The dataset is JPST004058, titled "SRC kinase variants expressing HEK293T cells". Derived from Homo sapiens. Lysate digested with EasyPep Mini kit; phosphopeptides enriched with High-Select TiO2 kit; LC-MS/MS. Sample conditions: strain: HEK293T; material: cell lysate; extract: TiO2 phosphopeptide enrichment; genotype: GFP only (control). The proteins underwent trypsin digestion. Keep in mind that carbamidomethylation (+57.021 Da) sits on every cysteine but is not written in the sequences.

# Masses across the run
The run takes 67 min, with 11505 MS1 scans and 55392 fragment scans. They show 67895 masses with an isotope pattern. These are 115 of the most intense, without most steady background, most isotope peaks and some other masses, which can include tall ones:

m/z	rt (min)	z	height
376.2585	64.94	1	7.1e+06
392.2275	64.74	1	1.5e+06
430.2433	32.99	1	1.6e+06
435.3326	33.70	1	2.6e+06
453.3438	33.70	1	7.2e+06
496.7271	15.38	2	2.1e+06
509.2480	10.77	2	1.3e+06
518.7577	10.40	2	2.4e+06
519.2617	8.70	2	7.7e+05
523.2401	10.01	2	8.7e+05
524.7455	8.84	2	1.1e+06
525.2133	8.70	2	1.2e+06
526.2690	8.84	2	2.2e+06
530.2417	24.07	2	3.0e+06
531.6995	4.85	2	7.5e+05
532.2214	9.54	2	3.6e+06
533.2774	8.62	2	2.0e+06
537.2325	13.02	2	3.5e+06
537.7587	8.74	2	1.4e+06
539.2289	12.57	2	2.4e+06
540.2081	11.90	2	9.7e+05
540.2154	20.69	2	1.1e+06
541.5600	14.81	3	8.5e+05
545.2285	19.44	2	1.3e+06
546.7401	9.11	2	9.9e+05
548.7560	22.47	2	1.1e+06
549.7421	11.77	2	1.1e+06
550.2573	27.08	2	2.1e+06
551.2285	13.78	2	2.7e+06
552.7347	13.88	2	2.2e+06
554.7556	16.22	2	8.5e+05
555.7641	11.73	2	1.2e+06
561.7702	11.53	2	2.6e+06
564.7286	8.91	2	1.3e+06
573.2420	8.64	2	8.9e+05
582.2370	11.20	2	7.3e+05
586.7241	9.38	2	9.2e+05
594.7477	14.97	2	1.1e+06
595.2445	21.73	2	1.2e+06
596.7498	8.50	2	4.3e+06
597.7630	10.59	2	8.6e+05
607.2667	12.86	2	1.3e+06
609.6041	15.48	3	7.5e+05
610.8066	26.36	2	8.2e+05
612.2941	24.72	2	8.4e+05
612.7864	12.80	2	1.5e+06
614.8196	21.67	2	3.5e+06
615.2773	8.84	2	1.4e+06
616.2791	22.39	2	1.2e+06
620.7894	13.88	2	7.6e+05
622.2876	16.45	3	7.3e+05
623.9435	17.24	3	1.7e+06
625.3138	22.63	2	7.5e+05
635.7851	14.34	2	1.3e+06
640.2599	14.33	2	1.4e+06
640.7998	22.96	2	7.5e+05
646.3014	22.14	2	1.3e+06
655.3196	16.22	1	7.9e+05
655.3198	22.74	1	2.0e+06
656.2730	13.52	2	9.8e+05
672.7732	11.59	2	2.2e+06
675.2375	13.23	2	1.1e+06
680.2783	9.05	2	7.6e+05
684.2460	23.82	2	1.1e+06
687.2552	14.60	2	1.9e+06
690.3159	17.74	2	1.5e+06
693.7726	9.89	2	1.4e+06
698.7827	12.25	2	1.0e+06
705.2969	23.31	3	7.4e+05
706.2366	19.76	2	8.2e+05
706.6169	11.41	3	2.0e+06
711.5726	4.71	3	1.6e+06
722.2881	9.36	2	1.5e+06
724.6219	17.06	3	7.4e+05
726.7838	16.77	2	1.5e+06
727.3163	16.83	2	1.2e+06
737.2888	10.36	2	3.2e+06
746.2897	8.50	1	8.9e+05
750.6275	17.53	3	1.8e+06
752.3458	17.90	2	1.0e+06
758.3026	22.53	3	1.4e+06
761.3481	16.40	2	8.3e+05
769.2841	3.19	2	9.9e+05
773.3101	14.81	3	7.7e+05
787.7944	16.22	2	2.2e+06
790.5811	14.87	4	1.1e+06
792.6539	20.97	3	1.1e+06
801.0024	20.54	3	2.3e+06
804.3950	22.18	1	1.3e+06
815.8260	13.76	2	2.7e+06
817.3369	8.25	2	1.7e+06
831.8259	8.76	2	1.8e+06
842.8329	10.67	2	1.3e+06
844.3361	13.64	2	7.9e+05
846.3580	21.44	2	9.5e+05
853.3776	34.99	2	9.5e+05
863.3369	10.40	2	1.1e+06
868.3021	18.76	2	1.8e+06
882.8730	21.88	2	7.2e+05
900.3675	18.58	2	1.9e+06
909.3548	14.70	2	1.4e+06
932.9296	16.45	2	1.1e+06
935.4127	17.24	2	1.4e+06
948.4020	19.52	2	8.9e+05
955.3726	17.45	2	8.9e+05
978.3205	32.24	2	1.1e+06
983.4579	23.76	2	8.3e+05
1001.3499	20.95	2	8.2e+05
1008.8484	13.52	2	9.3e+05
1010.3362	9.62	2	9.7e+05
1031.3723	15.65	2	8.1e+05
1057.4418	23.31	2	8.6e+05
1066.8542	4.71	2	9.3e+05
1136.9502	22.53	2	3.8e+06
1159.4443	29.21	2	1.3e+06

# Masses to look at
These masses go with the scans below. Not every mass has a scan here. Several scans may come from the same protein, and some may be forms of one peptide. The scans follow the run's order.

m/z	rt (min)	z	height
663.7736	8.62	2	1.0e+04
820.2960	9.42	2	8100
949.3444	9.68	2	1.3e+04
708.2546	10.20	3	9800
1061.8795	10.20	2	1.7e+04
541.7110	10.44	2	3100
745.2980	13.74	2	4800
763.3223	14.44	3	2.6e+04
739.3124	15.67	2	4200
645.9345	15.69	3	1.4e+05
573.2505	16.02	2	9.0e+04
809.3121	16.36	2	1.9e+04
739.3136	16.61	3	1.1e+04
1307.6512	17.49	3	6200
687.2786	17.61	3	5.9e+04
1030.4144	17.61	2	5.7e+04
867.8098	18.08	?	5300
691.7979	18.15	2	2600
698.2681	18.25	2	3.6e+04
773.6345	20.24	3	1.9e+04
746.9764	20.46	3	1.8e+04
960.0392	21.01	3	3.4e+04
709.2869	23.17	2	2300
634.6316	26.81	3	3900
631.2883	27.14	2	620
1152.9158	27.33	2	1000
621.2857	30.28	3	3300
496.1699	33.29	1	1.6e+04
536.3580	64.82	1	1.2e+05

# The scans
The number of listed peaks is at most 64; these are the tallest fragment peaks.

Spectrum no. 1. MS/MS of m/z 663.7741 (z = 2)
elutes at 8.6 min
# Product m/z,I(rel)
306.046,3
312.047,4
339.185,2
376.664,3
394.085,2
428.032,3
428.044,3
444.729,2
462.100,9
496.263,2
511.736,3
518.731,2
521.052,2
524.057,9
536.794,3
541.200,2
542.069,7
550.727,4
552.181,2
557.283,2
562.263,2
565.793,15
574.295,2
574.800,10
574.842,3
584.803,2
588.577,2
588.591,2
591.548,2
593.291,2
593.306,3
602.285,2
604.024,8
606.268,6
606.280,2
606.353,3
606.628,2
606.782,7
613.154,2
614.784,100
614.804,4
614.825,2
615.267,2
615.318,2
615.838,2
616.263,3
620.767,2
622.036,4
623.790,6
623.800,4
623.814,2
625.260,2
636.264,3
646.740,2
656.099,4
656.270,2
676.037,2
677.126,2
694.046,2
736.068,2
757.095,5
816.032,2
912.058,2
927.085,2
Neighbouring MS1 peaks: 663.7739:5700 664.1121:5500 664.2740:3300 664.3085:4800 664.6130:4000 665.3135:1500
Proposed sequence: S(+79.97)RSRS(+79.97)PAYSR [less likely, 30%]; else SRS(+79.97)RS(+79.97)PAYSR [less likely, 15%]; else S(+79.97)RS(+79.97)RSPAYSR [less likely, 5%]
Source protein: Cyclin-dependent kinase 12 (CDK12, Q9NYV4), if the peptide is right
Identified fragments for the leading candidate:
ion	m/z
y5	593.306
p-H3PO4^2	614.784
b5-H3PO4	636.264

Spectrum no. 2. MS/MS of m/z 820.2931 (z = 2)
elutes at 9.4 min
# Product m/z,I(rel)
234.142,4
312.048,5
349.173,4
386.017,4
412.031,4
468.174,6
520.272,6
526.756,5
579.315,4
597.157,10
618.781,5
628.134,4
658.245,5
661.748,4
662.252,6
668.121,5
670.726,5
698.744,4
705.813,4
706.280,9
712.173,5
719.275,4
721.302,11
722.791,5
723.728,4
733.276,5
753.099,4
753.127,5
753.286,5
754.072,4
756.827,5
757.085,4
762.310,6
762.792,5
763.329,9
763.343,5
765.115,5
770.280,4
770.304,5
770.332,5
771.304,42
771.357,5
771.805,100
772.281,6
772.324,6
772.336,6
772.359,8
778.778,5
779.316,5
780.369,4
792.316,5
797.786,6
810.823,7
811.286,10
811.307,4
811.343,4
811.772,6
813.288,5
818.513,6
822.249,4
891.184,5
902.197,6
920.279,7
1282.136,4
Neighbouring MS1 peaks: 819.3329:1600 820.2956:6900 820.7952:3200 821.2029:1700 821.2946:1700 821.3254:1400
Proposed sequence: DSDRYS(+79.97)DNEEDSK [more likely than not, 70%]; else DSDRY(+79.97)SDNEEDSK [less likely, 10%]; else DS(+79.97)DRYSDNEEDSK [less likely, 10%]
Source protein: Lamina-associated polypeptide 2, isoforms beta/gamma (TMPO, P42167)
Identified fragments for the leading candidate:
ion	m/z
y2	234.142
y3	349.173
b8-H3PO4^2	468.174
y10^2	661.748
y10^2 iso1	662.252
b6-H3PO4	706.280
y11^2	719.275
y6	721.302
y12^2	762.792
p-H3PO4^2	771.304
p-H2O^2	811.286
p-NH3^2	811.772

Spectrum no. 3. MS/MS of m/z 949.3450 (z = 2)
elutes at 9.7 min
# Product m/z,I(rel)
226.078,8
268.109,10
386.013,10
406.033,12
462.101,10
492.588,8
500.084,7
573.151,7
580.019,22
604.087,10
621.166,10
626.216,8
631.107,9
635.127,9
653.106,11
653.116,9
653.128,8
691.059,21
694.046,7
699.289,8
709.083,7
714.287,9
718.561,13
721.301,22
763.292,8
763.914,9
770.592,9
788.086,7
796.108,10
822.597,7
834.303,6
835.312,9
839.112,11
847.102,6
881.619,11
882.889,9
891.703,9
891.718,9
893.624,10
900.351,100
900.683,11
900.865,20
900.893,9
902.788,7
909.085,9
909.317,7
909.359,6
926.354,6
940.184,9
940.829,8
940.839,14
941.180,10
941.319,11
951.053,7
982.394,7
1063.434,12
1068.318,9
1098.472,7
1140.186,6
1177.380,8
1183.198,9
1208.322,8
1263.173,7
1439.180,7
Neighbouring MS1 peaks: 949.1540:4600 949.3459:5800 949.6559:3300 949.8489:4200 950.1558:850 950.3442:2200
Proposed sequence: unassigned

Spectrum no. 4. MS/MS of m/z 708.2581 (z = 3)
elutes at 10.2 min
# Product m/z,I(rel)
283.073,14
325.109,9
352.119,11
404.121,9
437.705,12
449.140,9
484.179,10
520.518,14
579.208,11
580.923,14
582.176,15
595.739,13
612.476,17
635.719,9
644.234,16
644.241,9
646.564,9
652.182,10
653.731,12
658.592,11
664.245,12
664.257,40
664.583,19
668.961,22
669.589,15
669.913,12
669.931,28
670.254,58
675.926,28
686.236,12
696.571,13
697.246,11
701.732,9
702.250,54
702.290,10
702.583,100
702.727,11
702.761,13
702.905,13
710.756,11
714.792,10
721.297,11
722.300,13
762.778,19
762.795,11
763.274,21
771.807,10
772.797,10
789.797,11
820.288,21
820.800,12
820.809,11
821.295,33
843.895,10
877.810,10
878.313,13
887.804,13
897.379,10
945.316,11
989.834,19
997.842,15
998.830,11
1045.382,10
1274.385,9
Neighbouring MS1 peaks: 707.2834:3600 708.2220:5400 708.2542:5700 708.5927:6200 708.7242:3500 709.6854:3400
Proposed sequence: (-17.03)-QNGSNDSDRY(+79.97)SDNEEDSK [highly likely, 85%]
Source protein: Lamina-associated polypeptide 2, isoforms beta/gamma (TMPO, P42167)
Identified fragments:
ion	m/z
b4-H2O	352.119
b5	484.179
b6-NH3	582.176
b7	686.236
b12^2	701.732
p-H2O^3	702.250
p-NH3^3	702.583
y11-NH3^2	710.756
y6	721.297
y12^2	762.778
y12^2 iso1	763.274
y13^2	820.288
b15^2	887.804
b16^2	945.316
y17-NH3^2	997.842

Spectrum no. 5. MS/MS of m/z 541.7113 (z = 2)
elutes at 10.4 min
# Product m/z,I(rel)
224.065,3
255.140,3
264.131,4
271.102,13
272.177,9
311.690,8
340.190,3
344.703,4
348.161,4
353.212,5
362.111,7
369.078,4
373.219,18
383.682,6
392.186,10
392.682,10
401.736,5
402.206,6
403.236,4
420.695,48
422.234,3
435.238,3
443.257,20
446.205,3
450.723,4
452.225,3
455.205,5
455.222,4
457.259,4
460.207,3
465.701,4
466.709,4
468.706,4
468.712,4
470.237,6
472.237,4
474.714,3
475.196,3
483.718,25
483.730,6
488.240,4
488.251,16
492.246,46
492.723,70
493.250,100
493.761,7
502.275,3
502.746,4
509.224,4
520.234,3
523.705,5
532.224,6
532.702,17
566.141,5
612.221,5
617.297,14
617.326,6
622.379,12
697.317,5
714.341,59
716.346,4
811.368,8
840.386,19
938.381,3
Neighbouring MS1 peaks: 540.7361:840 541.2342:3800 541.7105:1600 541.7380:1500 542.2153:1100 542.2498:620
Proposed sequence: GSGS(+79.97)PEDTPR [almost certain, 99%]
Source protein: Dedicator of cytokinesis protein 6 (DOCK6, Q96HP0)
Identified fragments:
ion	m/z
y2-NH3	255.140
b4-H3PO4	271.102
y2	272.177
b4	369.078
y3	373.219
y7-H3PO4^2	392.186
y8-H3PO4^2	420.695
y4-H2O	470.237
y4	488.251
p-H3PO4^2	492.723
p-H2O^2	532.702
b7-H3PO4	612.221
y5	617.297
y6-NH3	697.317
y6	714.341
y8-H3PO4	840.386
y8	938.381

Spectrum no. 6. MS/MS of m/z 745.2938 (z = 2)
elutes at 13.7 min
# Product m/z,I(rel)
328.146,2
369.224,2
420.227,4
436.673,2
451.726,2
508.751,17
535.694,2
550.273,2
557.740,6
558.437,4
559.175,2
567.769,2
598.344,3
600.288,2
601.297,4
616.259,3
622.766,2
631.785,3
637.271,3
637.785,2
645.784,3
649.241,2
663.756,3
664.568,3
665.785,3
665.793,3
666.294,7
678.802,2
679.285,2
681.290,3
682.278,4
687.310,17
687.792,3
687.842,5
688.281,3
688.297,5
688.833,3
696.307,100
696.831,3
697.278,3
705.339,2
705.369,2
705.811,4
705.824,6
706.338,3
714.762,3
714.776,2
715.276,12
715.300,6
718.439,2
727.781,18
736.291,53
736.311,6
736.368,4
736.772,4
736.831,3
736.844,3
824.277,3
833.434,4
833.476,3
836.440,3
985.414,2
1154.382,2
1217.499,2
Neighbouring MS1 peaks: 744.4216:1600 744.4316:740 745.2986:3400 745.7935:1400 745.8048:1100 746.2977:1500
Proposed sequence: EMDNS(+79.97)QRECIK [almost certain, 99%]
Source protein: Serine-protein kinase ATM (ATM, Q13315)
Identified fragments:
ion	m/z
y3	420.227
y7-H3PO4^2	451.726
y8-H3PO4^2	508.751
b8^2	535.694
y8^2	557.740
b5-H3PO4	559.175
y10-H3PO4^2	631.785
p-H3PO4^2	696.307
y5	705.369
p-H2O^2	736.291
p-NH3^2	736.772
y6	833.434

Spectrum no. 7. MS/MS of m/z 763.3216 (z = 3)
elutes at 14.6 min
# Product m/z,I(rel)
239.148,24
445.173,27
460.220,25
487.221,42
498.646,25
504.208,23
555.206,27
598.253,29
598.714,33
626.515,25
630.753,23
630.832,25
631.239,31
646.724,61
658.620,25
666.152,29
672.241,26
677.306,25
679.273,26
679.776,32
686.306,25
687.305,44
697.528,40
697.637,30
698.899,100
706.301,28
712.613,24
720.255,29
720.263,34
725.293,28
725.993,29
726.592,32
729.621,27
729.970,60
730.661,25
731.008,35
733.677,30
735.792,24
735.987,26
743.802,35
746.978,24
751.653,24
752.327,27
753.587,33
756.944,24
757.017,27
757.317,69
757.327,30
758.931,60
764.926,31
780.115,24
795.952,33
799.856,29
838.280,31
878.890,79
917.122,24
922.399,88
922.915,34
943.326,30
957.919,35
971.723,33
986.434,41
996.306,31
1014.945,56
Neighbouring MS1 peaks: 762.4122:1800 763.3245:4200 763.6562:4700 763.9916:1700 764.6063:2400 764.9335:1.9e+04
Proposed sequence: DGSGGASGTLQPSSGGGSSNS(+79.97)RER [less likely, 20%]; else DGSGGASGTLQPSSGGGS(+79.97)SNSRER [less likely, 20%]; else DGSGGASGTLQPSSGGGSS(+79.97)NSRER [less likely, 20%]; else DGSGGASGTLQPSS(+79.97)GGGSSNSRER [less likely, 15%]
Source protein: Cyclin-dependent kinase 12 (CDK12, Q9NYV4), if the peptide is right
Identified fragments for the leading candidate:
ion	m/z
b6	445.173
y12^2	630.753
y13^2	679.273
y13^2 iso1	679.776
p-H3PO4^3	730.661
p-H2O^3	757.317
y15^2	799.856
y17^2	878.890
y18^2	922.399
y19^2	957.919
y20^2	986.434
y21^2	1014.945

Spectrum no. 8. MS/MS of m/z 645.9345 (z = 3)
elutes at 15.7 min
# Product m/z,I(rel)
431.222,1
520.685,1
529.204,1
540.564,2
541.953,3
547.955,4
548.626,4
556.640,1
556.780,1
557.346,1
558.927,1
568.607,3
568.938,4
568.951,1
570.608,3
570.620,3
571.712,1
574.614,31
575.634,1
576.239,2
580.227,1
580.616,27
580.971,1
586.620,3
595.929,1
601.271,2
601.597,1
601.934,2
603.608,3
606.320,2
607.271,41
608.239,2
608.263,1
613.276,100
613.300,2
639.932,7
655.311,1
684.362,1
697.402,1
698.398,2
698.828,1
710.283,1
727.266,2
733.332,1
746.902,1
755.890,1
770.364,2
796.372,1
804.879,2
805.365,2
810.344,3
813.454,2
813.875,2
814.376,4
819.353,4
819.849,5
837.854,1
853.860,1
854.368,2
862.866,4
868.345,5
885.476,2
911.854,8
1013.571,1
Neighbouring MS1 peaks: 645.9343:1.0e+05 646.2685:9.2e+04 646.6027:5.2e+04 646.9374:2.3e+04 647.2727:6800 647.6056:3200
Proposed sequence: LSSLRAS(+79.97)TSKS(+79.97)ESS(+79.97)QK [less likely, 30%]; else LSSLRASTS(+79.97)KS(+79.97)ESS(+79.97)QK [less likely, 15%]; else LSSLRAS(+79.97)TSKS(+79.97)ES(+79.97)SQK [less likely, 10%]; else LSSLRAST(+79.97)SKS(+79.97)ESS(+79.97)QK [less likely, 10%]
Source protein: Small ribosomal subunit protein eS6 (RPS6, P62753), if the peptide is right
Identified fragments for the leading candidate:
ion	m/z
y4-H3PO4	431.222
y8^2	520.685
y4	529.204
b5	557.346
y15^3	608.239
p-H3PO4^3	613.276
p-H2O^3	639.932
b12-H3PO4^2	655.311
b7-H3PO4	697.402
b13-H3PO4^2	698.828
y6-H3PO4	727.266
y14-H3PO4^2	819.353
y14-H3PO4^2 iso1	819.849
y15-H3PO4^2	862.866
y14^2	868.345
b9-H3PO4	885.476
y15^2	911.854
b10-H3PO4	1013.571

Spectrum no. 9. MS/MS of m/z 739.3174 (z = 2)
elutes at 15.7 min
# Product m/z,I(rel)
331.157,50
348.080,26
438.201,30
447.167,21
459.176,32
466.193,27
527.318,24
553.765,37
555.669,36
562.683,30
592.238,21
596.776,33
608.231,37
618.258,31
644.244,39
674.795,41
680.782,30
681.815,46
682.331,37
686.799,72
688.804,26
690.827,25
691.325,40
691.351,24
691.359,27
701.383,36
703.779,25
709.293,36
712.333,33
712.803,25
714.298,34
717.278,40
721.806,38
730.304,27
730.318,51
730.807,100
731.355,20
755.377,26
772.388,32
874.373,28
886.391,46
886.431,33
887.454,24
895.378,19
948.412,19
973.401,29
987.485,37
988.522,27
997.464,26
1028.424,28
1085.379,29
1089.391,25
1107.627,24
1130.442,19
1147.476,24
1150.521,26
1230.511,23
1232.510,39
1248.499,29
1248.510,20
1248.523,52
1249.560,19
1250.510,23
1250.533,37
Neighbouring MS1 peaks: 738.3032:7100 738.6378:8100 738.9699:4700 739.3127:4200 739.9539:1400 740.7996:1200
Proposed sequence: TQTCTSSSLS(+79.97)PTK [more likely than not, 80%]; else TQTCTSSSLSPT(+79.97)K [less likely, 10%]
Source protein: E3 ubiquitin-protein ligase TRIM8 (TRIM8, Q9BZR9)
Identified fragments for the leading candidate:
ion	m/z
b3	331.157
y5-H3PO4	527.318
b5	592.238
y12^2	688.804
y7-H3PO4	701.383
y6	712.333
p-H2O^2	730.304
p-NH3^2	730.807
y8	886.391
b9-H2O	948.412
y10-NH3	1130.442
y10	1147.476
y11-H3PO4	1150.521
y11-H2O	1230.511
y11	1248.523

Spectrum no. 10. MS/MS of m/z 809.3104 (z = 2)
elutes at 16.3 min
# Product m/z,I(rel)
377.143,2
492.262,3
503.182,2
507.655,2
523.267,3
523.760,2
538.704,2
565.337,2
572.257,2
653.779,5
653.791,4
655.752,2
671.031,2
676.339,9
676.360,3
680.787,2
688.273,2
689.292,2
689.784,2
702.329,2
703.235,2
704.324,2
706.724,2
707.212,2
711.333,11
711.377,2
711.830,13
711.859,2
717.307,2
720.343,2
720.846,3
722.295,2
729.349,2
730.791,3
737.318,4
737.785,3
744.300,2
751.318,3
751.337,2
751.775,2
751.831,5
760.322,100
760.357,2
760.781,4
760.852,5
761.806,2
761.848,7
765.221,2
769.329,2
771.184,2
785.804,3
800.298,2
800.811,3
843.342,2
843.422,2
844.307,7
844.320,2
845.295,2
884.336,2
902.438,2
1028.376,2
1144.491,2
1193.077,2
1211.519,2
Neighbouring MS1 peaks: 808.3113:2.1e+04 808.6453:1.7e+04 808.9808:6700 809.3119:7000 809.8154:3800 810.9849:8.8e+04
Proposed sequence: S(+79.97)GSYSGRS(+79.97)PSPYGR [about even, 50%]; else SGS(+79.97)YSGRS(+79.97)PSPYGR [less likely, 35%]
Source protein: Cyclin-dependent kinase 12 (CDK12, Q9NYV4)
Identified fragments for the leading candidate:
ion	m/z
b4-H3PO4	377.143
y4	492.262
y10-H3PO4^2	523.267
y10^2	572.257
y11^2	653.779
y6	676.339
y13-NH3^2	717.307
p-H3PO4^2	760.322
p-H2O^2	800.298
p-NH3^2	800.811
y7	843.342
b8-H3PO4	844.307
b10-H3PO4	1028.376

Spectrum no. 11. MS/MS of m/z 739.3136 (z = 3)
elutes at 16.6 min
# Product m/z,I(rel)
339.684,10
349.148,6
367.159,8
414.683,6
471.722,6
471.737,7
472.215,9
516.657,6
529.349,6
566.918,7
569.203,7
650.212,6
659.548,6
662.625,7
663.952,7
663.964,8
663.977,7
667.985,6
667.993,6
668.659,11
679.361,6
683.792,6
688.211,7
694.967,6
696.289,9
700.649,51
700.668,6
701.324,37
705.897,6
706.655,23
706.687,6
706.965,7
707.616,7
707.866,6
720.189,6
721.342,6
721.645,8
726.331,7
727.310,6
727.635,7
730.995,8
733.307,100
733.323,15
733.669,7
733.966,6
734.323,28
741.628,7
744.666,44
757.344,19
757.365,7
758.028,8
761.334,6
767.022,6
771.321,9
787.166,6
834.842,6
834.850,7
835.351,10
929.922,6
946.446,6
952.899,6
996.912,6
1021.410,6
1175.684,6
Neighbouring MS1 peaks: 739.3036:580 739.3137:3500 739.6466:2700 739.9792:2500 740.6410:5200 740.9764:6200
Proposed sequence: EPSAYQSSTRS(+79.97)PS(+79.97)PYSRR [less likely, 30%]; else EPSAYQSSTRS(+79.97)PSPY(+79.97)SRR [less likely, 15%]; else EPSAYQSSTRS(+79.97)PSPYS(+79.97)RR [less likely, 10%]; else EPSAYQSSTRSPS(+79.97)PY(+79.97)SRR [less likely, 10%]
Source protein: Cyclin-dependent kinase 12 (CDK12, Q9NYV4), if the peptide is right
Identified fragments for the leading candidate:
ion	m/z
y5^2	339.684
b4-H2O	367.159
y6-NH3^2	414.683
y7^2	471.722
y16^3	663.952
y10^2	683.792
p-H3PO4^3	706.655
y11^2	727.310
p-H2O^3	733.307
y13^2	834.850
y13^2 iso1	835.351
y16-H3PO4^2	946.446
b17^2	1021.410

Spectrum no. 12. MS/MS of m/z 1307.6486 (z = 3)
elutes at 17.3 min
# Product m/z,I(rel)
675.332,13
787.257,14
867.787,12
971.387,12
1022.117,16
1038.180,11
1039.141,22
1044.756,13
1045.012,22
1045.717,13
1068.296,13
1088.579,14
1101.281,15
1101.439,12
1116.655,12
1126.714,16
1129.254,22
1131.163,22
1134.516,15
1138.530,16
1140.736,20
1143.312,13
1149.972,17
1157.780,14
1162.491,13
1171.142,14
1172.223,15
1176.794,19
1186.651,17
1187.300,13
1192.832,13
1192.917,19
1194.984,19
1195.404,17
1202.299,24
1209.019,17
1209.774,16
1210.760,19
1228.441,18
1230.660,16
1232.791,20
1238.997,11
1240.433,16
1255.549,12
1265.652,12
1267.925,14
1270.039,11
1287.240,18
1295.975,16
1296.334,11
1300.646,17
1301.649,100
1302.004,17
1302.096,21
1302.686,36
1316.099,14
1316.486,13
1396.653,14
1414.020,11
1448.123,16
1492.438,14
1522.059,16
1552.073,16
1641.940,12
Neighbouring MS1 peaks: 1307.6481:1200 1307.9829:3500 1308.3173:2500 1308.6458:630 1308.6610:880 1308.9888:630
Proposed sequence: unknown

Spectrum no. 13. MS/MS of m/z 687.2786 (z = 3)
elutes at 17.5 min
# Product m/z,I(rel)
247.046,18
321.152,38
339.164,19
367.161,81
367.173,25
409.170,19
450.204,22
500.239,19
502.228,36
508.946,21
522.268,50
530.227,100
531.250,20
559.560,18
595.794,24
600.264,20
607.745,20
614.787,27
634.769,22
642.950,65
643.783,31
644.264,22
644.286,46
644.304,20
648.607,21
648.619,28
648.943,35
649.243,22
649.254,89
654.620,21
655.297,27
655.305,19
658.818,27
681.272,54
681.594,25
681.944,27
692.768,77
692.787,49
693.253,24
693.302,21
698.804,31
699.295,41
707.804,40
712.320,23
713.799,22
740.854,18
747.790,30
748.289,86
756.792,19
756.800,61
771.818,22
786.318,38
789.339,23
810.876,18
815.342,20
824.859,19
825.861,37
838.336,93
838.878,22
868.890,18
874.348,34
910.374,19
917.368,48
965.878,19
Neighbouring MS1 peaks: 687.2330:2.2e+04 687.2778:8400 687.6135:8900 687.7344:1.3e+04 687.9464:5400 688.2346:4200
Proposed sequence: EPSAYQSSTRS(+79.97)PS(+79.97)PYSR [highly likely, 85%]; else EPSAYQSST(+79.97)RSPS(+79.97)PYSR [less likely, 5%]; else EPSAYQSS(+79.97)TRSPS(+79.97)PYSR [less likely, 5%]
Source protein: Cyclin-dependent kinase 12 (CDK12, Q9NYV4)
Identified fragments for the leading candidate:
ion	m/z
b4-H2O	367.161
y4	522.268
b5-H2O	530.227
y10-H3PO4^2	600.264
y11-H3PO4^2	643.783
y16^3	644.264
y11-H3PO4^2 iso1	644.286
y10^2	649.254
p-H3PO4^3	654.620
p-H2O^3	681.272
p-NH3^3	681.594
y11^2	692.768
y12-H3PO4^2	707.804
y12-H2O^2	747.790
y12-NH3^2	748.289
y12^2	756.800
y6	786.318
y13-H3PO4^2	789.339
y14-H3PO4^2	824.859
y13^2	838.336
y15^2	917.368

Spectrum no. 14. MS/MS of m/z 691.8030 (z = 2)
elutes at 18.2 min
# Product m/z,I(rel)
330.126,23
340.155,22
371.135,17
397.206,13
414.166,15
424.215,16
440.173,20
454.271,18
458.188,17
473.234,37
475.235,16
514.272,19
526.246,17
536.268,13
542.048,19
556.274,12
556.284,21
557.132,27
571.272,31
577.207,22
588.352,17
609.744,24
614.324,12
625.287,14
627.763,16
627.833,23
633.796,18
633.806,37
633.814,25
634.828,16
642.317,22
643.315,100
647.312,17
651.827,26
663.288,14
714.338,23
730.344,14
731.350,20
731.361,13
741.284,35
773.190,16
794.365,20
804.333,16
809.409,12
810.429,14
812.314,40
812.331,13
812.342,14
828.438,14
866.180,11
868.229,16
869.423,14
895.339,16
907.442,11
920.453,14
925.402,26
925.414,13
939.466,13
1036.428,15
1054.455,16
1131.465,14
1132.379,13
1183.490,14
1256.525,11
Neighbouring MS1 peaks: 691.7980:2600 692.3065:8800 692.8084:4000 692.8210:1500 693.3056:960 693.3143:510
Proposed sequence: GAAEELAST(+79.97)PNDK [highly likely, 85%]
Source protein: Protein FAM117A (FAM117A, Q9C073)
Identified fragments:
ion	m/z
b5-H2O	440.173
b5	458.188
y4	473.234
y5-H3PO4	556.274
b6	571.272
y11^2	627.763
b7	642.317
y6-H3PO4	643.315
y12^2	663.288
y7-H3PO4	714.338
y6	741.284
y7	812.314
y8	925.402
y9-H2O	1036.428
y9	1054.455
y10	1183.490

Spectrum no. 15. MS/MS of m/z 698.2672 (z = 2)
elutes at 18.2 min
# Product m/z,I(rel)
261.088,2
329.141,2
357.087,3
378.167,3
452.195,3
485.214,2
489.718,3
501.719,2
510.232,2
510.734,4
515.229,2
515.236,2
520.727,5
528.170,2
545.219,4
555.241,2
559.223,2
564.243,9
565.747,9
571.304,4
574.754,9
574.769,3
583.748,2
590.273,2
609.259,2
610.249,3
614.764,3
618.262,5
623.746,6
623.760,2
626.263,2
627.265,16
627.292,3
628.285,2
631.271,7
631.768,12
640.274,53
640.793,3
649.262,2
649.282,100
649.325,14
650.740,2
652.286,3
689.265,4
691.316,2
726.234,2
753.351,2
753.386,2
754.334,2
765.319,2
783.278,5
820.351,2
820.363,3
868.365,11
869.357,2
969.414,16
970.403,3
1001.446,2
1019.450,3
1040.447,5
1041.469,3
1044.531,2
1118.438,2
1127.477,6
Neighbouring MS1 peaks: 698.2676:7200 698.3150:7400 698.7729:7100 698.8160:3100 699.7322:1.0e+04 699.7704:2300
Proposed sequence: S(+79.97)TSATDTHHVEM [highly likely, 95%]
Source protein: Branched-chain alpha-ketoacid dehydrogenase kinase (BCKDK, O14874)
Identified fragments:
ion	m/z
y2-H2O	261.088
b4-H3PO4	329.141
y3	378.167
y8^2	485.214
b10-H3PO4^2	510.232
y4	515.229
y9^2	520.727
b5	528.170
b6-H3PO4	545.219
y10-H2O^2	555.241
b10^2	559.223
y10^2	564.243
b11-H3PO4^2	574.754
y11^2	614.764
b11^2	623.746
p-H3PO4^2	649.282
y5	652.286
p-H2O^2	689.265
b7-H2O	726.234
y7	868.365
y8	969.414
b10-H3PO4	1019.450
y9	1040.447
y10	1127.477

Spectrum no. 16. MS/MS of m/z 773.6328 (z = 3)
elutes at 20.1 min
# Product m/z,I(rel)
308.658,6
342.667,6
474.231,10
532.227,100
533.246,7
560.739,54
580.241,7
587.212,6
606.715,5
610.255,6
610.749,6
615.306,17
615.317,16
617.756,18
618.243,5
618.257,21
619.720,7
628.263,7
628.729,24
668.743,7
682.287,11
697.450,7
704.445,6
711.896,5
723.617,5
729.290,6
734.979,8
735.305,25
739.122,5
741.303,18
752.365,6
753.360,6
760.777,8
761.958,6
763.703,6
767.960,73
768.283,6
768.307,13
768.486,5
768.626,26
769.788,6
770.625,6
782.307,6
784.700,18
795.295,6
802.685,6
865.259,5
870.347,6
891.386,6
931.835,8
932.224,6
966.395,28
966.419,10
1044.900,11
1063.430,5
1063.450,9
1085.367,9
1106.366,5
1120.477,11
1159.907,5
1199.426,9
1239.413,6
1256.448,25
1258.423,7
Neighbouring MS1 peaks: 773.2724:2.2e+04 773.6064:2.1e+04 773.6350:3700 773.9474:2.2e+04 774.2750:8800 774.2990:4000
Proposed sequence: TEARSS(+79.97)DEENGPPSS(+79.97)PDLDR [about even, 40%]; else TEARS(+79.97)SDEENGPPSS(+79.97)PDLDR [less likely, 35%]; else T(+79.97)EARSSDEENGPPSS(+79.97)PDLDR [less likely, 10%]
Source protein: Proline-rich AKT1 substrate 1 (AKT1S1, Q96B36)
Identified fragments for the leading candidate:
ion	m/z
y6-H3PO4^2	342.667
y9^2	532.227
y10^2	560.739
y5	615.306
y11^2	617.756
y11^2 iso1	618.257
b11-H2O^2	619.720
b12-H3PO4^2	628.263
b11^2	628.729
b12-NH3^2	668.743
y12^2	682.287
b14-NH3^2	760.777
p-NH3^3	767.960
y6	782.307
y8	966.395
y18^2	1044.900
y9	1063.450
b9	1085.367
y10	1120.477
b10	1199.426
b11-NH3	1239.413
b11	1256.448

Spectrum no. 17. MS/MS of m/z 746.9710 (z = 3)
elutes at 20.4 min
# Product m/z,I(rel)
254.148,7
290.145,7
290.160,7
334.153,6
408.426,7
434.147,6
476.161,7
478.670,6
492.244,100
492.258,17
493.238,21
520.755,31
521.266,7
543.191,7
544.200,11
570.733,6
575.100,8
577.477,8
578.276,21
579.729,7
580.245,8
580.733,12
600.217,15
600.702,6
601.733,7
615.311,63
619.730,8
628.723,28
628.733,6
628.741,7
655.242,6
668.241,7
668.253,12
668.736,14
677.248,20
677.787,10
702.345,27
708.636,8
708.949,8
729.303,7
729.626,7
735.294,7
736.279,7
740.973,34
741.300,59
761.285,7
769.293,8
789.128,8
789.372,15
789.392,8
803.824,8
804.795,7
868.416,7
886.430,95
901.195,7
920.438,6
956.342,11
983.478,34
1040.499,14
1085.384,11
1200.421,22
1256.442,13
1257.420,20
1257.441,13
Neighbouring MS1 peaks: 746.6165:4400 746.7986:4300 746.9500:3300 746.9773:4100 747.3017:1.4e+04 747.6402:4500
Proposed sequence: TEARSS(+79.97)DEENGPPSSPDLDR [less likely, 35%]; else TEARS(+79.97)SDEENGPPSSPDLDR [less likely, 30%]; else T(+79.97)EARSSDEENGPPSSPDLDR [less likely, 20%]
Source protein: Proline-rich AKT1 substrate 1 (AKT1S1, Q96B36)
Identified fragments for the leading candidate:
ion	m/z
y2	290.145
b8^2	478.670
y9^2	492.244
y10^2	520.755
b9^2	543.191
b11-H3PO4^2	579.729
b10^2	600.217
y5	615.311
b11-H2O^2	619.730
b11^2	628.723
b12-H2O^2	668.241
b12-NH3^2	668.736
b12^2	677.248
y6	702.345
b7-H3PO4	729.303
p-H2O^3	740.973
p-NH3^3	741.300
b14^2	769.293
y7	789.372
y8-H2O	868.416
y8	886.430
b8	956.342
y9	983.478
y10	1040.499
b9	1085.384
b11	1256.442
b11 iso1	1257.441

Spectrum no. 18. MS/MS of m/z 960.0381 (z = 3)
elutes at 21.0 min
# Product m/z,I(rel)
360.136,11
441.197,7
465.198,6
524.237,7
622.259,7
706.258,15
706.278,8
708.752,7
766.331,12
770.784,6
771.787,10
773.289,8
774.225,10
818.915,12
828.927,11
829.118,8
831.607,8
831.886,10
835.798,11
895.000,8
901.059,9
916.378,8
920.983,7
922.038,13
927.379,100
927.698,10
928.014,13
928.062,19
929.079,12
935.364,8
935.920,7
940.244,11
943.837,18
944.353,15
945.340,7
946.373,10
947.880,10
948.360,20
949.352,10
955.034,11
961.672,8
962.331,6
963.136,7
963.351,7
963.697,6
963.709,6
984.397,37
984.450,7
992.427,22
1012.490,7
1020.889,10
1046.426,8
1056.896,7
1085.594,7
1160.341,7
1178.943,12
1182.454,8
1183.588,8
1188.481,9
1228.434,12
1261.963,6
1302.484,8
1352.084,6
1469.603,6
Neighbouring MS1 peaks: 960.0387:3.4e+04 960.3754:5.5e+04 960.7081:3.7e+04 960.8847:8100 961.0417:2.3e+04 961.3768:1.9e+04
Proposed sequence: VTRS(+79.97)PS(+79.97)PVPQEEHS(+79.97)DPEMTEEEK [more likely than not, 70%]; else VT(+79.97)RSPS(+79.97)PVPQEEHS(+79.97)DPEMTEEEK [less likely, 10%]; else VT(+79.97)RS(+79.97)PSPVPQEEHS(+79.97)DPEMTEEEK [less likely, 5%]
Source protein: Arginine/serine-rich protein PNISR (PNISR, Q8TF01)
Identified fragments for the leading candidate:
ion	m/z
y11^2	706.258
y6	766.331
y12^2	770.784
p-H3PO4^3	927.379
b15^2	943.837
b8	984.397
y8	992.427
b17^2	1056.896
b20-H3PO4^2	1188.481

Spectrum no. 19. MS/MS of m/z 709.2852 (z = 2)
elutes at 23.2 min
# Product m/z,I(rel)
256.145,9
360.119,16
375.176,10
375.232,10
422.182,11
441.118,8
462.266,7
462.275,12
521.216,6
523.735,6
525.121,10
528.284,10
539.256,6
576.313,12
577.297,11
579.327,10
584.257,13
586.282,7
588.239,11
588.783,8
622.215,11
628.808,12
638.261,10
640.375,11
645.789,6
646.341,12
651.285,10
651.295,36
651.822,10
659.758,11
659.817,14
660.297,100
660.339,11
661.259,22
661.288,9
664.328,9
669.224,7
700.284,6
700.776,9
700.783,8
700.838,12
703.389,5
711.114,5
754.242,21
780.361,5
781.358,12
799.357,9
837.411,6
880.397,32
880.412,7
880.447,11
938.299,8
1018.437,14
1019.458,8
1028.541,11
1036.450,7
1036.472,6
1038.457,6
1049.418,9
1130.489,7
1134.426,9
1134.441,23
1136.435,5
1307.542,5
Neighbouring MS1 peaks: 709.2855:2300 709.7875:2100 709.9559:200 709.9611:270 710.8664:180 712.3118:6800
Proposed sequence: PWSS(+79.97)TDSDSSLR [about even, 55%]; else PWS(+79.97)STDSDSSLR [about even, 45%]
Source protein: R3H domain-containing protein 1 (R3HDM1, Q15032)
Identified fragments for the leading candidate:
ion	m/z
a2	256.145
y3	375.232
int. WSS(+79.97)	441.118
y4	462.266
y5	577.297
p-H3PO4^2	660.297
y6	664.328
p-H2O^2	700.284
p-NH3^2	700.776
p-H2O^2 iso1	700.783
b6	754.242
y8	880.397
b8-H2O	938.299
y10-H3PO4	1036.450
y10	1134.426

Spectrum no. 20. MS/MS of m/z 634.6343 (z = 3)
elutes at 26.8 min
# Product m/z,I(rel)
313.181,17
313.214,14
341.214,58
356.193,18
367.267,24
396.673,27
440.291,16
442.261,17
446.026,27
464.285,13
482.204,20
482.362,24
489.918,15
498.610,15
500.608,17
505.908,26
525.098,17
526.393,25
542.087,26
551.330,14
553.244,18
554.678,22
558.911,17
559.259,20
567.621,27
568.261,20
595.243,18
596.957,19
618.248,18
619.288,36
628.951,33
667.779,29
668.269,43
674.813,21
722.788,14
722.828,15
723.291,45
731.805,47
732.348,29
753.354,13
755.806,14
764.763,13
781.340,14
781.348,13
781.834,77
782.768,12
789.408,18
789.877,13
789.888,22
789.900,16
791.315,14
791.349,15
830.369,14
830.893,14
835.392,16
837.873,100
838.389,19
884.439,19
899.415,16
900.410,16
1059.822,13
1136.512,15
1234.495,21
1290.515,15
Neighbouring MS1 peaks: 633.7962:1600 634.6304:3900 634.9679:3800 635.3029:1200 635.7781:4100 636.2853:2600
Proposed sequence: NILVQTPESES(+79.97)PQSHR [about even, 55%]; else NILVQTPESESPQS(+79.97)HR [less likely, 30%]
Source protein: E3 ubiquitin-protein ligase TRIM9 (TRIM9, Q9C026)
Identified fragments for the leading candidate:
ion	m/z
b3	341.214
b4	440.291
y10-H3PO4^2	568.261
p-NH3^3	628.951
y11^2	667.779
y12-H2O^2	722.788
y12-NH3^2	723.291
y12^2	731.805
y13-H3PO4^2	732.348
y13^2	781.340
y6	791.315
y14^2	837.873

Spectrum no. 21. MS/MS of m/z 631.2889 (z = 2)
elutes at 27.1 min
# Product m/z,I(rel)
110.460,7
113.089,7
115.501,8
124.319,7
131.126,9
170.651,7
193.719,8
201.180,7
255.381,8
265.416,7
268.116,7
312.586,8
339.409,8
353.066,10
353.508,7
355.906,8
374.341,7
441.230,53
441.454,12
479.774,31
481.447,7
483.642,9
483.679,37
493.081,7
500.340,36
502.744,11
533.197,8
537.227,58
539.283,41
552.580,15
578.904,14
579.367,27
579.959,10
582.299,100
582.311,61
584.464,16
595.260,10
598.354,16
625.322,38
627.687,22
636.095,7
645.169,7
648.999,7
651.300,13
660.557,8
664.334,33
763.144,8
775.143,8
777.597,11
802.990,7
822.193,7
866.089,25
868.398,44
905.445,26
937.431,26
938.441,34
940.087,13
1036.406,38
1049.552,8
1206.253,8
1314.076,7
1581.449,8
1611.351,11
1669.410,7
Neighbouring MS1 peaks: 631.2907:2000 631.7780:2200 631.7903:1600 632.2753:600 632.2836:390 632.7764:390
Proposed sequence: unidentified

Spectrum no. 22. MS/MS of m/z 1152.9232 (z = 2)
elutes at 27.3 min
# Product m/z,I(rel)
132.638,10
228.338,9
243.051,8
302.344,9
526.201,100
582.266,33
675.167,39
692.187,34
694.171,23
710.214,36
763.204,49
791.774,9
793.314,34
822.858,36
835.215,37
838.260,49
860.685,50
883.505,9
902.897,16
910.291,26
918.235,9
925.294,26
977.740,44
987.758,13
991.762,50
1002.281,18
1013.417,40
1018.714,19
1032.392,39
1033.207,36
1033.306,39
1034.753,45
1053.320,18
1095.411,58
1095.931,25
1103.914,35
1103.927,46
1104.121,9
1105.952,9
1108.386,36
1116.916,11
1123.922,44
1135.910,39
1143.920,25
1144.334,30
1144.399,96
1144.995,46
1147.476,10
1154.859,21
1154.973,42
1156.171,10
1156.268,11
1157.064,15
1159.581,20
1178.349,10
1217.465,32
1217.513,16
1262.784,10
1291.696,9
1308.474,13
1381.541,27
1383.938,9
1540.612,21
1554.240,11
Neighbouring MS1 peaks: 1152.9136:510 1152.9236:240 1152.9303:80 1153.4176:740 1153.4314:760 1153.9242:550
Proposed sequence: QDDS(+79.97)PSGASYGQDYDLS(+79.97)PSR [less likely, 35%]; else QDDS(+79.97)PSGASYGQDYDLSPS(+79.97)R [less likely, 35%]
Source protein: Cyclin-dependent kinase 12 (CDK12, Q9NYV4), if the peptide is right
Identified fragments for the leading candidate:
ion	m/z
y4	526.201
b6-H2O	692.187
b6	710.214
b8	838.260
b9	925.294
y8	1032.392
p-H3PO4^2	1103.927
p-H2O^2	1143.920
p-NH3^2	1144.399
y10	1217.465

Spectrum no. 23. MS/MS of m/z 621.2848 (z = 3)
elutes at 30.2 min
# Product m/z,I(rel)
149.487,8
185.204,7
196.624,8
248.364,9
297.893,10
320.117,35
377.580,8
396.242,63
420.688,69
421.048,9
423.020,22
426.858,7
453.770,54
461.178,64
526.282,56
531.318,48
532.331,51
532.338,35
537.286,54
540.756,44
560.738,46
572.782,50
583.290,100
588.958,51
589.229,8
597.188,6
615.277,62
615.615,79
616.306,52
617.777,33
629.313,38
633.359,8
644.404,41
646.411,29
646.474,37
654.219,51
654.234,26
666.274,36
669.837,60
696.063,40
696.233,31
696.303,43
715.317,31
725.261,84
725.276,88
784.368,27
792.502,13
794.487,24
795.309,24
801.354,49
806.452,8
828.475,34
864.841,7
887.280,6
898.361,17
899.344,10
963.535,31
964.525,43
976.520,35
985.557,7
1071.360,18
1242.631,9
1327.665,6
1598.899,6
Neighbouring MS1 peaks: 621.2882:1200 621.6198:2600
Proposed sequence: no peptide assigned

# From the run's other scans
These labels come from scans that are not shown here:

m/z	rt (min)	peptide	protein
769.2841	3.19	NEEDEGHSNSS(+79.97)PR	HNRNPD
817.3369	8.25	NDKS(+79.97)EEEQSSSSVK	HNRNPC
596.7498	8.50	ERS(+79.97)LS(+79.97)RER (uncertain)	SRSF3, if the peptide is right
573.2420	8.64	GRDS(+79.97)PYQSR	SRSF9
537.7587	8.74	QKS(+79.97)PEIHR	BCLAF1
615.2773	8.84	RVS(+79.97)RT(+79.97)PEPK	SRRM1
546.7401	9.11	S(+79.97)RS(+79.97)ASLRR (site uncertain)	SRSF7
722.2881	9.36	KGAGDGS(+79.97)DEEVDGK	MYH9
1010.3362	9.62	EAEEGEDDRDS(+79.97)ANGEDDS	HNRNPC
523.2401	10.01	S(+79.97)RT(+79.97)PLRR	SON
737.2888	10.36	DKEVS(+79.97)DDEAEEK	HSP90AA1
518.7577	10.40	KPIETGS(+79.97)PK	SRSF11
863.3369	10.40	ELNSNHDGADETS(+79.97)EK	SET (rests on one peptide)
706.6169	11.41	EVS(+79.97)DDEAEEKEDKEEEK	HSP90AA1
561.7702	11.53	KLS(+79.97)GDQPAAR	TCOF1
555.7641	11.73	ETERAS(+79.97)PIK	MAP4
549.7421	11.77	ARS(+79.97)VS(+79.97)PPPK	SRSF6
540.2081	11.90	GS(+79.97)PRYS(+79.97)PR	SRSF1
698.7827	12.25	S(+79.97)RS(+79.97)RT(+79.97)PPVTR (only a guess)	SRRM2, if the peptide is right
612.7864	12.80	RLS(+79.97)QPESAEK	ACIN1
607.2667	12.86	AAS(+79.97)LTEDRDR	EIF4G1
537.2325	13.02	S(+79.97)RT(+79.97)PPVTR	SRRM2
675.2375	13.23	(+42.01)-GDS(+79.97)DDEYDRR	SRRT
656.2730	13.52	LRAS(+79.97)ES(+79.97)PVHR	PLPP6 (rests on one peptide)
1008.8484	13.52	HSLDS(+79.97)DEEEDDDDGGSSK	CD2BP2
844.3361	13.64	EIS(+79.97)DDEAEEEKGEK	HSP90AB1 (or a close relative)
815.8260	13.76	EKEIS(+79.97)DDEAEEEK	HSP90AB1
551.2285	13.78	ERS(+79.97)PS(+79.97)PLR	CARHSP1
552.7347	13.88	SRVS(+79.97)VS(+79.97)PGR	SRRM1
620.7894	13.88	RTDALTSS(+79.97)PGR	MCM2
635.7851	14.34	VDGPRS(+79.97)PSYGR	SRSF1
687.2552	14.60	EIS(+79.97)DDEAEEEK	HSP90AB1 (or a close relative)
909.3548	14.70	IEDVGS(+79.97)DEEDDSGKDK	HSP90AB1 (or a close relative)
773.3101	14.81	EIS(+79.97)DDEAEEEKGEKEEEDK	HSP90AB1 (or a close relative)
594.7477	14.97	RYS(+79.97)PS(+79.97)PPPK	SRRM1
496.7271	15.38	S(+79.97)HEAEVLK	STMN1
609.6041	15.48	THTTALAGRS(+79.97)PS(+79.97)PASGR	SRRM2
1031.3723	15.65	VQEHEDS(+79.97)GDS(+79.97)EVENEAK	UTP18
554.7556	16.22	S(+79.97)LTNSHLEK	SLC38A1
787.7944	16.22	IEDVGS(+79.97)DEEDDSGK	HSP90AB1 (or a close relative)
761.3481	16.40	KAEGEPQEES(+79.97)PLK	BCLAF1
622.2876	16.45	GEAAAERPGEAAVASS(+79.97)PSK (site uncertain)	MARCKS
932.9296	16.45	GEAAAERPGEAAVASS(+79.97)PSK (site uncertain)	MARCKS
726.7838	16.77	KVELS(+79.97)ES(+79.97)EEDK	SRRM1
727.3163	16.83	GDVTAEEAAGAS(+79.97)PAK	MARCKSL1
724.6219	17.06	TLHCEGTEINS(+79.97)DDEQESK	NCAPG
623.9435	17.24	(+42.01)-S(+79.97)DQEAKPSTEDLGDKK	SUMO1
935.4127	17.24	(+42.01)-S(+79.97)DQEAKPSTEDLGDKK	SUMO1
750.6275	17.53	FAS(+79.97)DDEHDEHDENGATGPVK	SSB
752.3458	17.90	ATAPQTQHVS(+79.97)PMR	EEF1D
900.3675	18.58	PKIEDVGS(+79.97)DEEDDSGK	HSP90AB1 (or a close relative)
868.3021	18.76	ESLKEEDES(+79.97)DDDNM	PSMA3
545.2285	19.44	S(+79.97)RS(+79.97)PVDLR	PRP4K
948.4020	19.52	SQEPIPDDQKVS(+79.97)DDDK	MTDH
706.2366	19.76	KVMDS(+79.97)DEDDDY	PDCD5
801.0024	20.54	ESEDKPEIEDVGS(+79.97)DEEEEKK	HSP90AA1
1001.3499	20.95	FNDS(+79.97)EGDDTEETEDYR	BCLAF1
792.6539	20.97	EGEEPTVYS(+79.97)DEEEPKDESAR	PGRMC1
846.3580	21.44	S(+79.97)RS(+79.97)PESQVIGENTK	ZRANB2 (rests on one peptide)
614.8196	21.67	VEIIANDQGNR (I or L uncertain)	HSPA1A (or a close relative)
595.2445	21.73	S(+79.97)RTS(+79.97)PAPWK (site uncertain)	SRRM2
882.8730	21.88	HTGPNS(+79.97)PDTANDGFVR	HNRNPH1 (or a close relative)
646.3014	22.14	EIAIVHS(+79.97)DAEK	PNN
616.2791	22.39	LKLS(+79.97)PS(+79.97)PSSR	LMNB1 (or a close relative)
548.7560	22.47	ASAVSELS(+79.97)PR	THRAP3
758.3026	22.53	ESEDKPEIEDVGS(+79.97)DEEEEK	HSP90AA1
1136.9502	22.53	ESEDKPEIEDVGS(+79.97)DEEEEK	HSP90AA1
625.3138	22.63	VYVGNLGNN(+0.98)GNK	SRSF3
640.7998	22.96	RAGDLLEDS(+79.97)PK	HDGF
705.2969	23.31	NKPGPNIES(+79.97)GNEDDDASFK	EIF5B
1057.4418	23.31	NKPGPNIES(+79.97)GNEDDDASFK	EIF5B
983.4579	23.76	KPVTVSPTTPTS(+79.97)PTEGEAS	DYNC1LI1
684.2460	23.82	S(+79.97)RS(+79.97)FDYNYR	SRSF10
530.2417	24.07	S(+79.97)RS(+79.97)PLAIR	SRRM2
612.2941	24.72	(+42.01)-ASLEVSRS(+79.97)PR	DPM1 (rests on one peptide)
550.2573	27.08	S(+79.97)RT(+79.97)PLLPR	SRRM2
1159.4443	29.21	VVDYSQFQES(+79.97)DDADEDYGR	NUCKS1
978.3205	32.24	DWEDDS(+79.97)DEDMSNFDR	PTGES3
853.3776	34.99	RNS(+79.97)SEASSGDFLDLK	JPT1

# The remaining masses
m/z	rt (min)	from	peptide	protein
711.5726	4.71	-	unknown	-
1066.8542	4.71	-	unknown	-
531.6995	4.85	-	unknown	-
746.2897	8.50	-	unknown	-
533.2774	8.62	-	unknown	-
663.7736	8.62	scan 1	S(+79.97)RSRS(+79.97)PAYSR (only a guess)	CDK12, if the peptide is right
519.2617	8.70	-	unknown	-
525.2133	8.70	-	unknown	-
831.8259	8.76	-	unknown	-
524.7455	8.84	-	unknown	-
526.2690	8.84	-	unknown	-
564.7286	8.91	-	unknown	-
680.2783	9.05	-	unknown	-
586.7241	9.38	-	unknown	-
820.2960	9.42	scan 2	DSDRYS(+79.97)DNEEDSK (site uncertain)	TMPO
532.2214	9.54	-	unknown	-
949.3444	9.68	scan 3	unknown	-
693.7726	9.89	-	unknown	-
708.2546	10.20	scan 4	(-17.03)-QNGSNDSDRY(+79.97)SDNEEDSK	TMPO
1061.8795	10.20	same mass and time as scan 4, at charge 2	(-17.03)-QNGSNDSDRY(+79.97)SDNEEDSK	TMPO
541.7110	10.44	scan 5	GSGS(+79.97)PEDTPR	DOCK6
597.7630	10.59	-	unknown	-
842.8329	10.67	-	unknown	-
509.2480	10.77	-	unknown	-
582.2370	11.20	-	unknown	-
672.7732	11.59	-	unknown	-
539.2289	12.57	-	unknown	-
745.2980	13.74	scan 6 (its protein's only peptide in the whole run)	EMDNS(+79.97)QRECIK	ATM (rests on one peptide)
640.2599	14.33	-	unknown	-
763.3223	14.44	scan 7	DGSGGASGTLQPSSGGGSSNS(+79.97)RER (only a guess)	CDK12, if the peptide is right
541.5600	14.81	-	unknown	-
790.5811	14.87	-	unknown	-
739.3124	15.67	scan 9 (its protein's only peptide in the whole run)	TQTCTSSSLS(+79.97)PTK (site uncertain)	TRIM8 (rests on one peptide)
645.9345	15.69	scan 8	LSSLRAS(+79.97)TSKS(+79.97)ESS(+79.97)QK (only a guess)	RPS6, if the peptide is right
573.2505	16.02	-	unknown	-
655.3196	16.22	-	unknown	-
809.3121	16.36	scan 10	S(+79.97)GSYSGRS(+79.97)PSPYGR (site uncertain)	CDK12
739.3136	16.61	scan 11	EPSAYQSSTRS(+79.97)PS(+79.97)PYSRR (only a guess)	CDK12, if the peptide is right
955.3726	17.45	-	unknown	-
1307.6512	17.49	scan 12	unknown	-
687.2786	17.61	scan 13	EPSAYQSSTRS(+79.97)PS(+79.97)PYSR (site uncertain)	CDK12
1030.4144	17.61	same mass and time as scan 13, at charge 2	EPSAYQSSTRS(+79.97)PS(+79.97)PYSR (site uncertain)	CDK12
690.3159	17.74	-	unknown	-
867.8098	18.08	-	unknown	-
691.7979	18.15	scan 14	GAAEELAST(+79.97)PNDK	FAM117A
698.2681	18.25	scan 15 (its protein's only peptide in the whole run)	S(+79.97)TSATDTHHVEM	BCKDK (rests on one peptide)
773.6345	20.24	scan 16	TEARSS(+79.97)DEENGPPSS(+79.97)PDLDR (site uncertain)	AKT1S1
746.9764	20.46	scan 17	TEARSS(+79.97)DEENGPPSSPDLDR (site uncertain)	AKT1S1
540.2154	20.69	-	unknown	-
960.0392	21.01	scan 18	VTRS(+79.97)PS(+79.97)PVPQEEHS(+79.97)DPEMTEEEK (site uncertain)	PNISR
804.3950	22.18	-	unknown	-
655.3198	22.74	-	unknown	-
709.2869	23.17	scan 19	PWSS(+79.97)TDSDSSLR (site uncertain)	R3HDM1
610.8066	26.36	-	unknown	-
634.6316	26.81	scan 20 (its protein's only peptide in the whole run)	NILVQTPESES(+79.97)PQSHR (site uncertain)	TRIM9 (rests on one peptide)
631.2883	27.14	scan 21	unknown	-
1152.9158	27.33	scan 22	QDDS(+79.97)PSGASYGQDYDLS(+79.97)PSR (only a guess)	CDK12, if the peptide is right
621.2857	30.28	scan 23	unknown	-
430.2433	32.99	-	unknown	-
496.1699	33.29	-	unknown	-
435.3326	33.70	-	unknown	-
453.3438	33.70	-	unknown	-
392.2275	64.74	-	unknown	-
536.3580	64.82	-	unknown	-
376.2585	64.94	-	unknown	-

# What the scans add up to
- Scans 2 and 4: 2 peptides of Lamina-associated polypeptide 2, isoforms beta/gamma (TMPO, P42167). These scans cover residues 174-191 of its 454 residues.
- Scans 10 and 13: 2 peptides of Cyclin-dependent kinase 12 (CDK12, Q9NYV4). These scans cover residues 281-297 and 316-329 of its 1490 residues. Scans 1, 7, 11 and 22 may belong here too.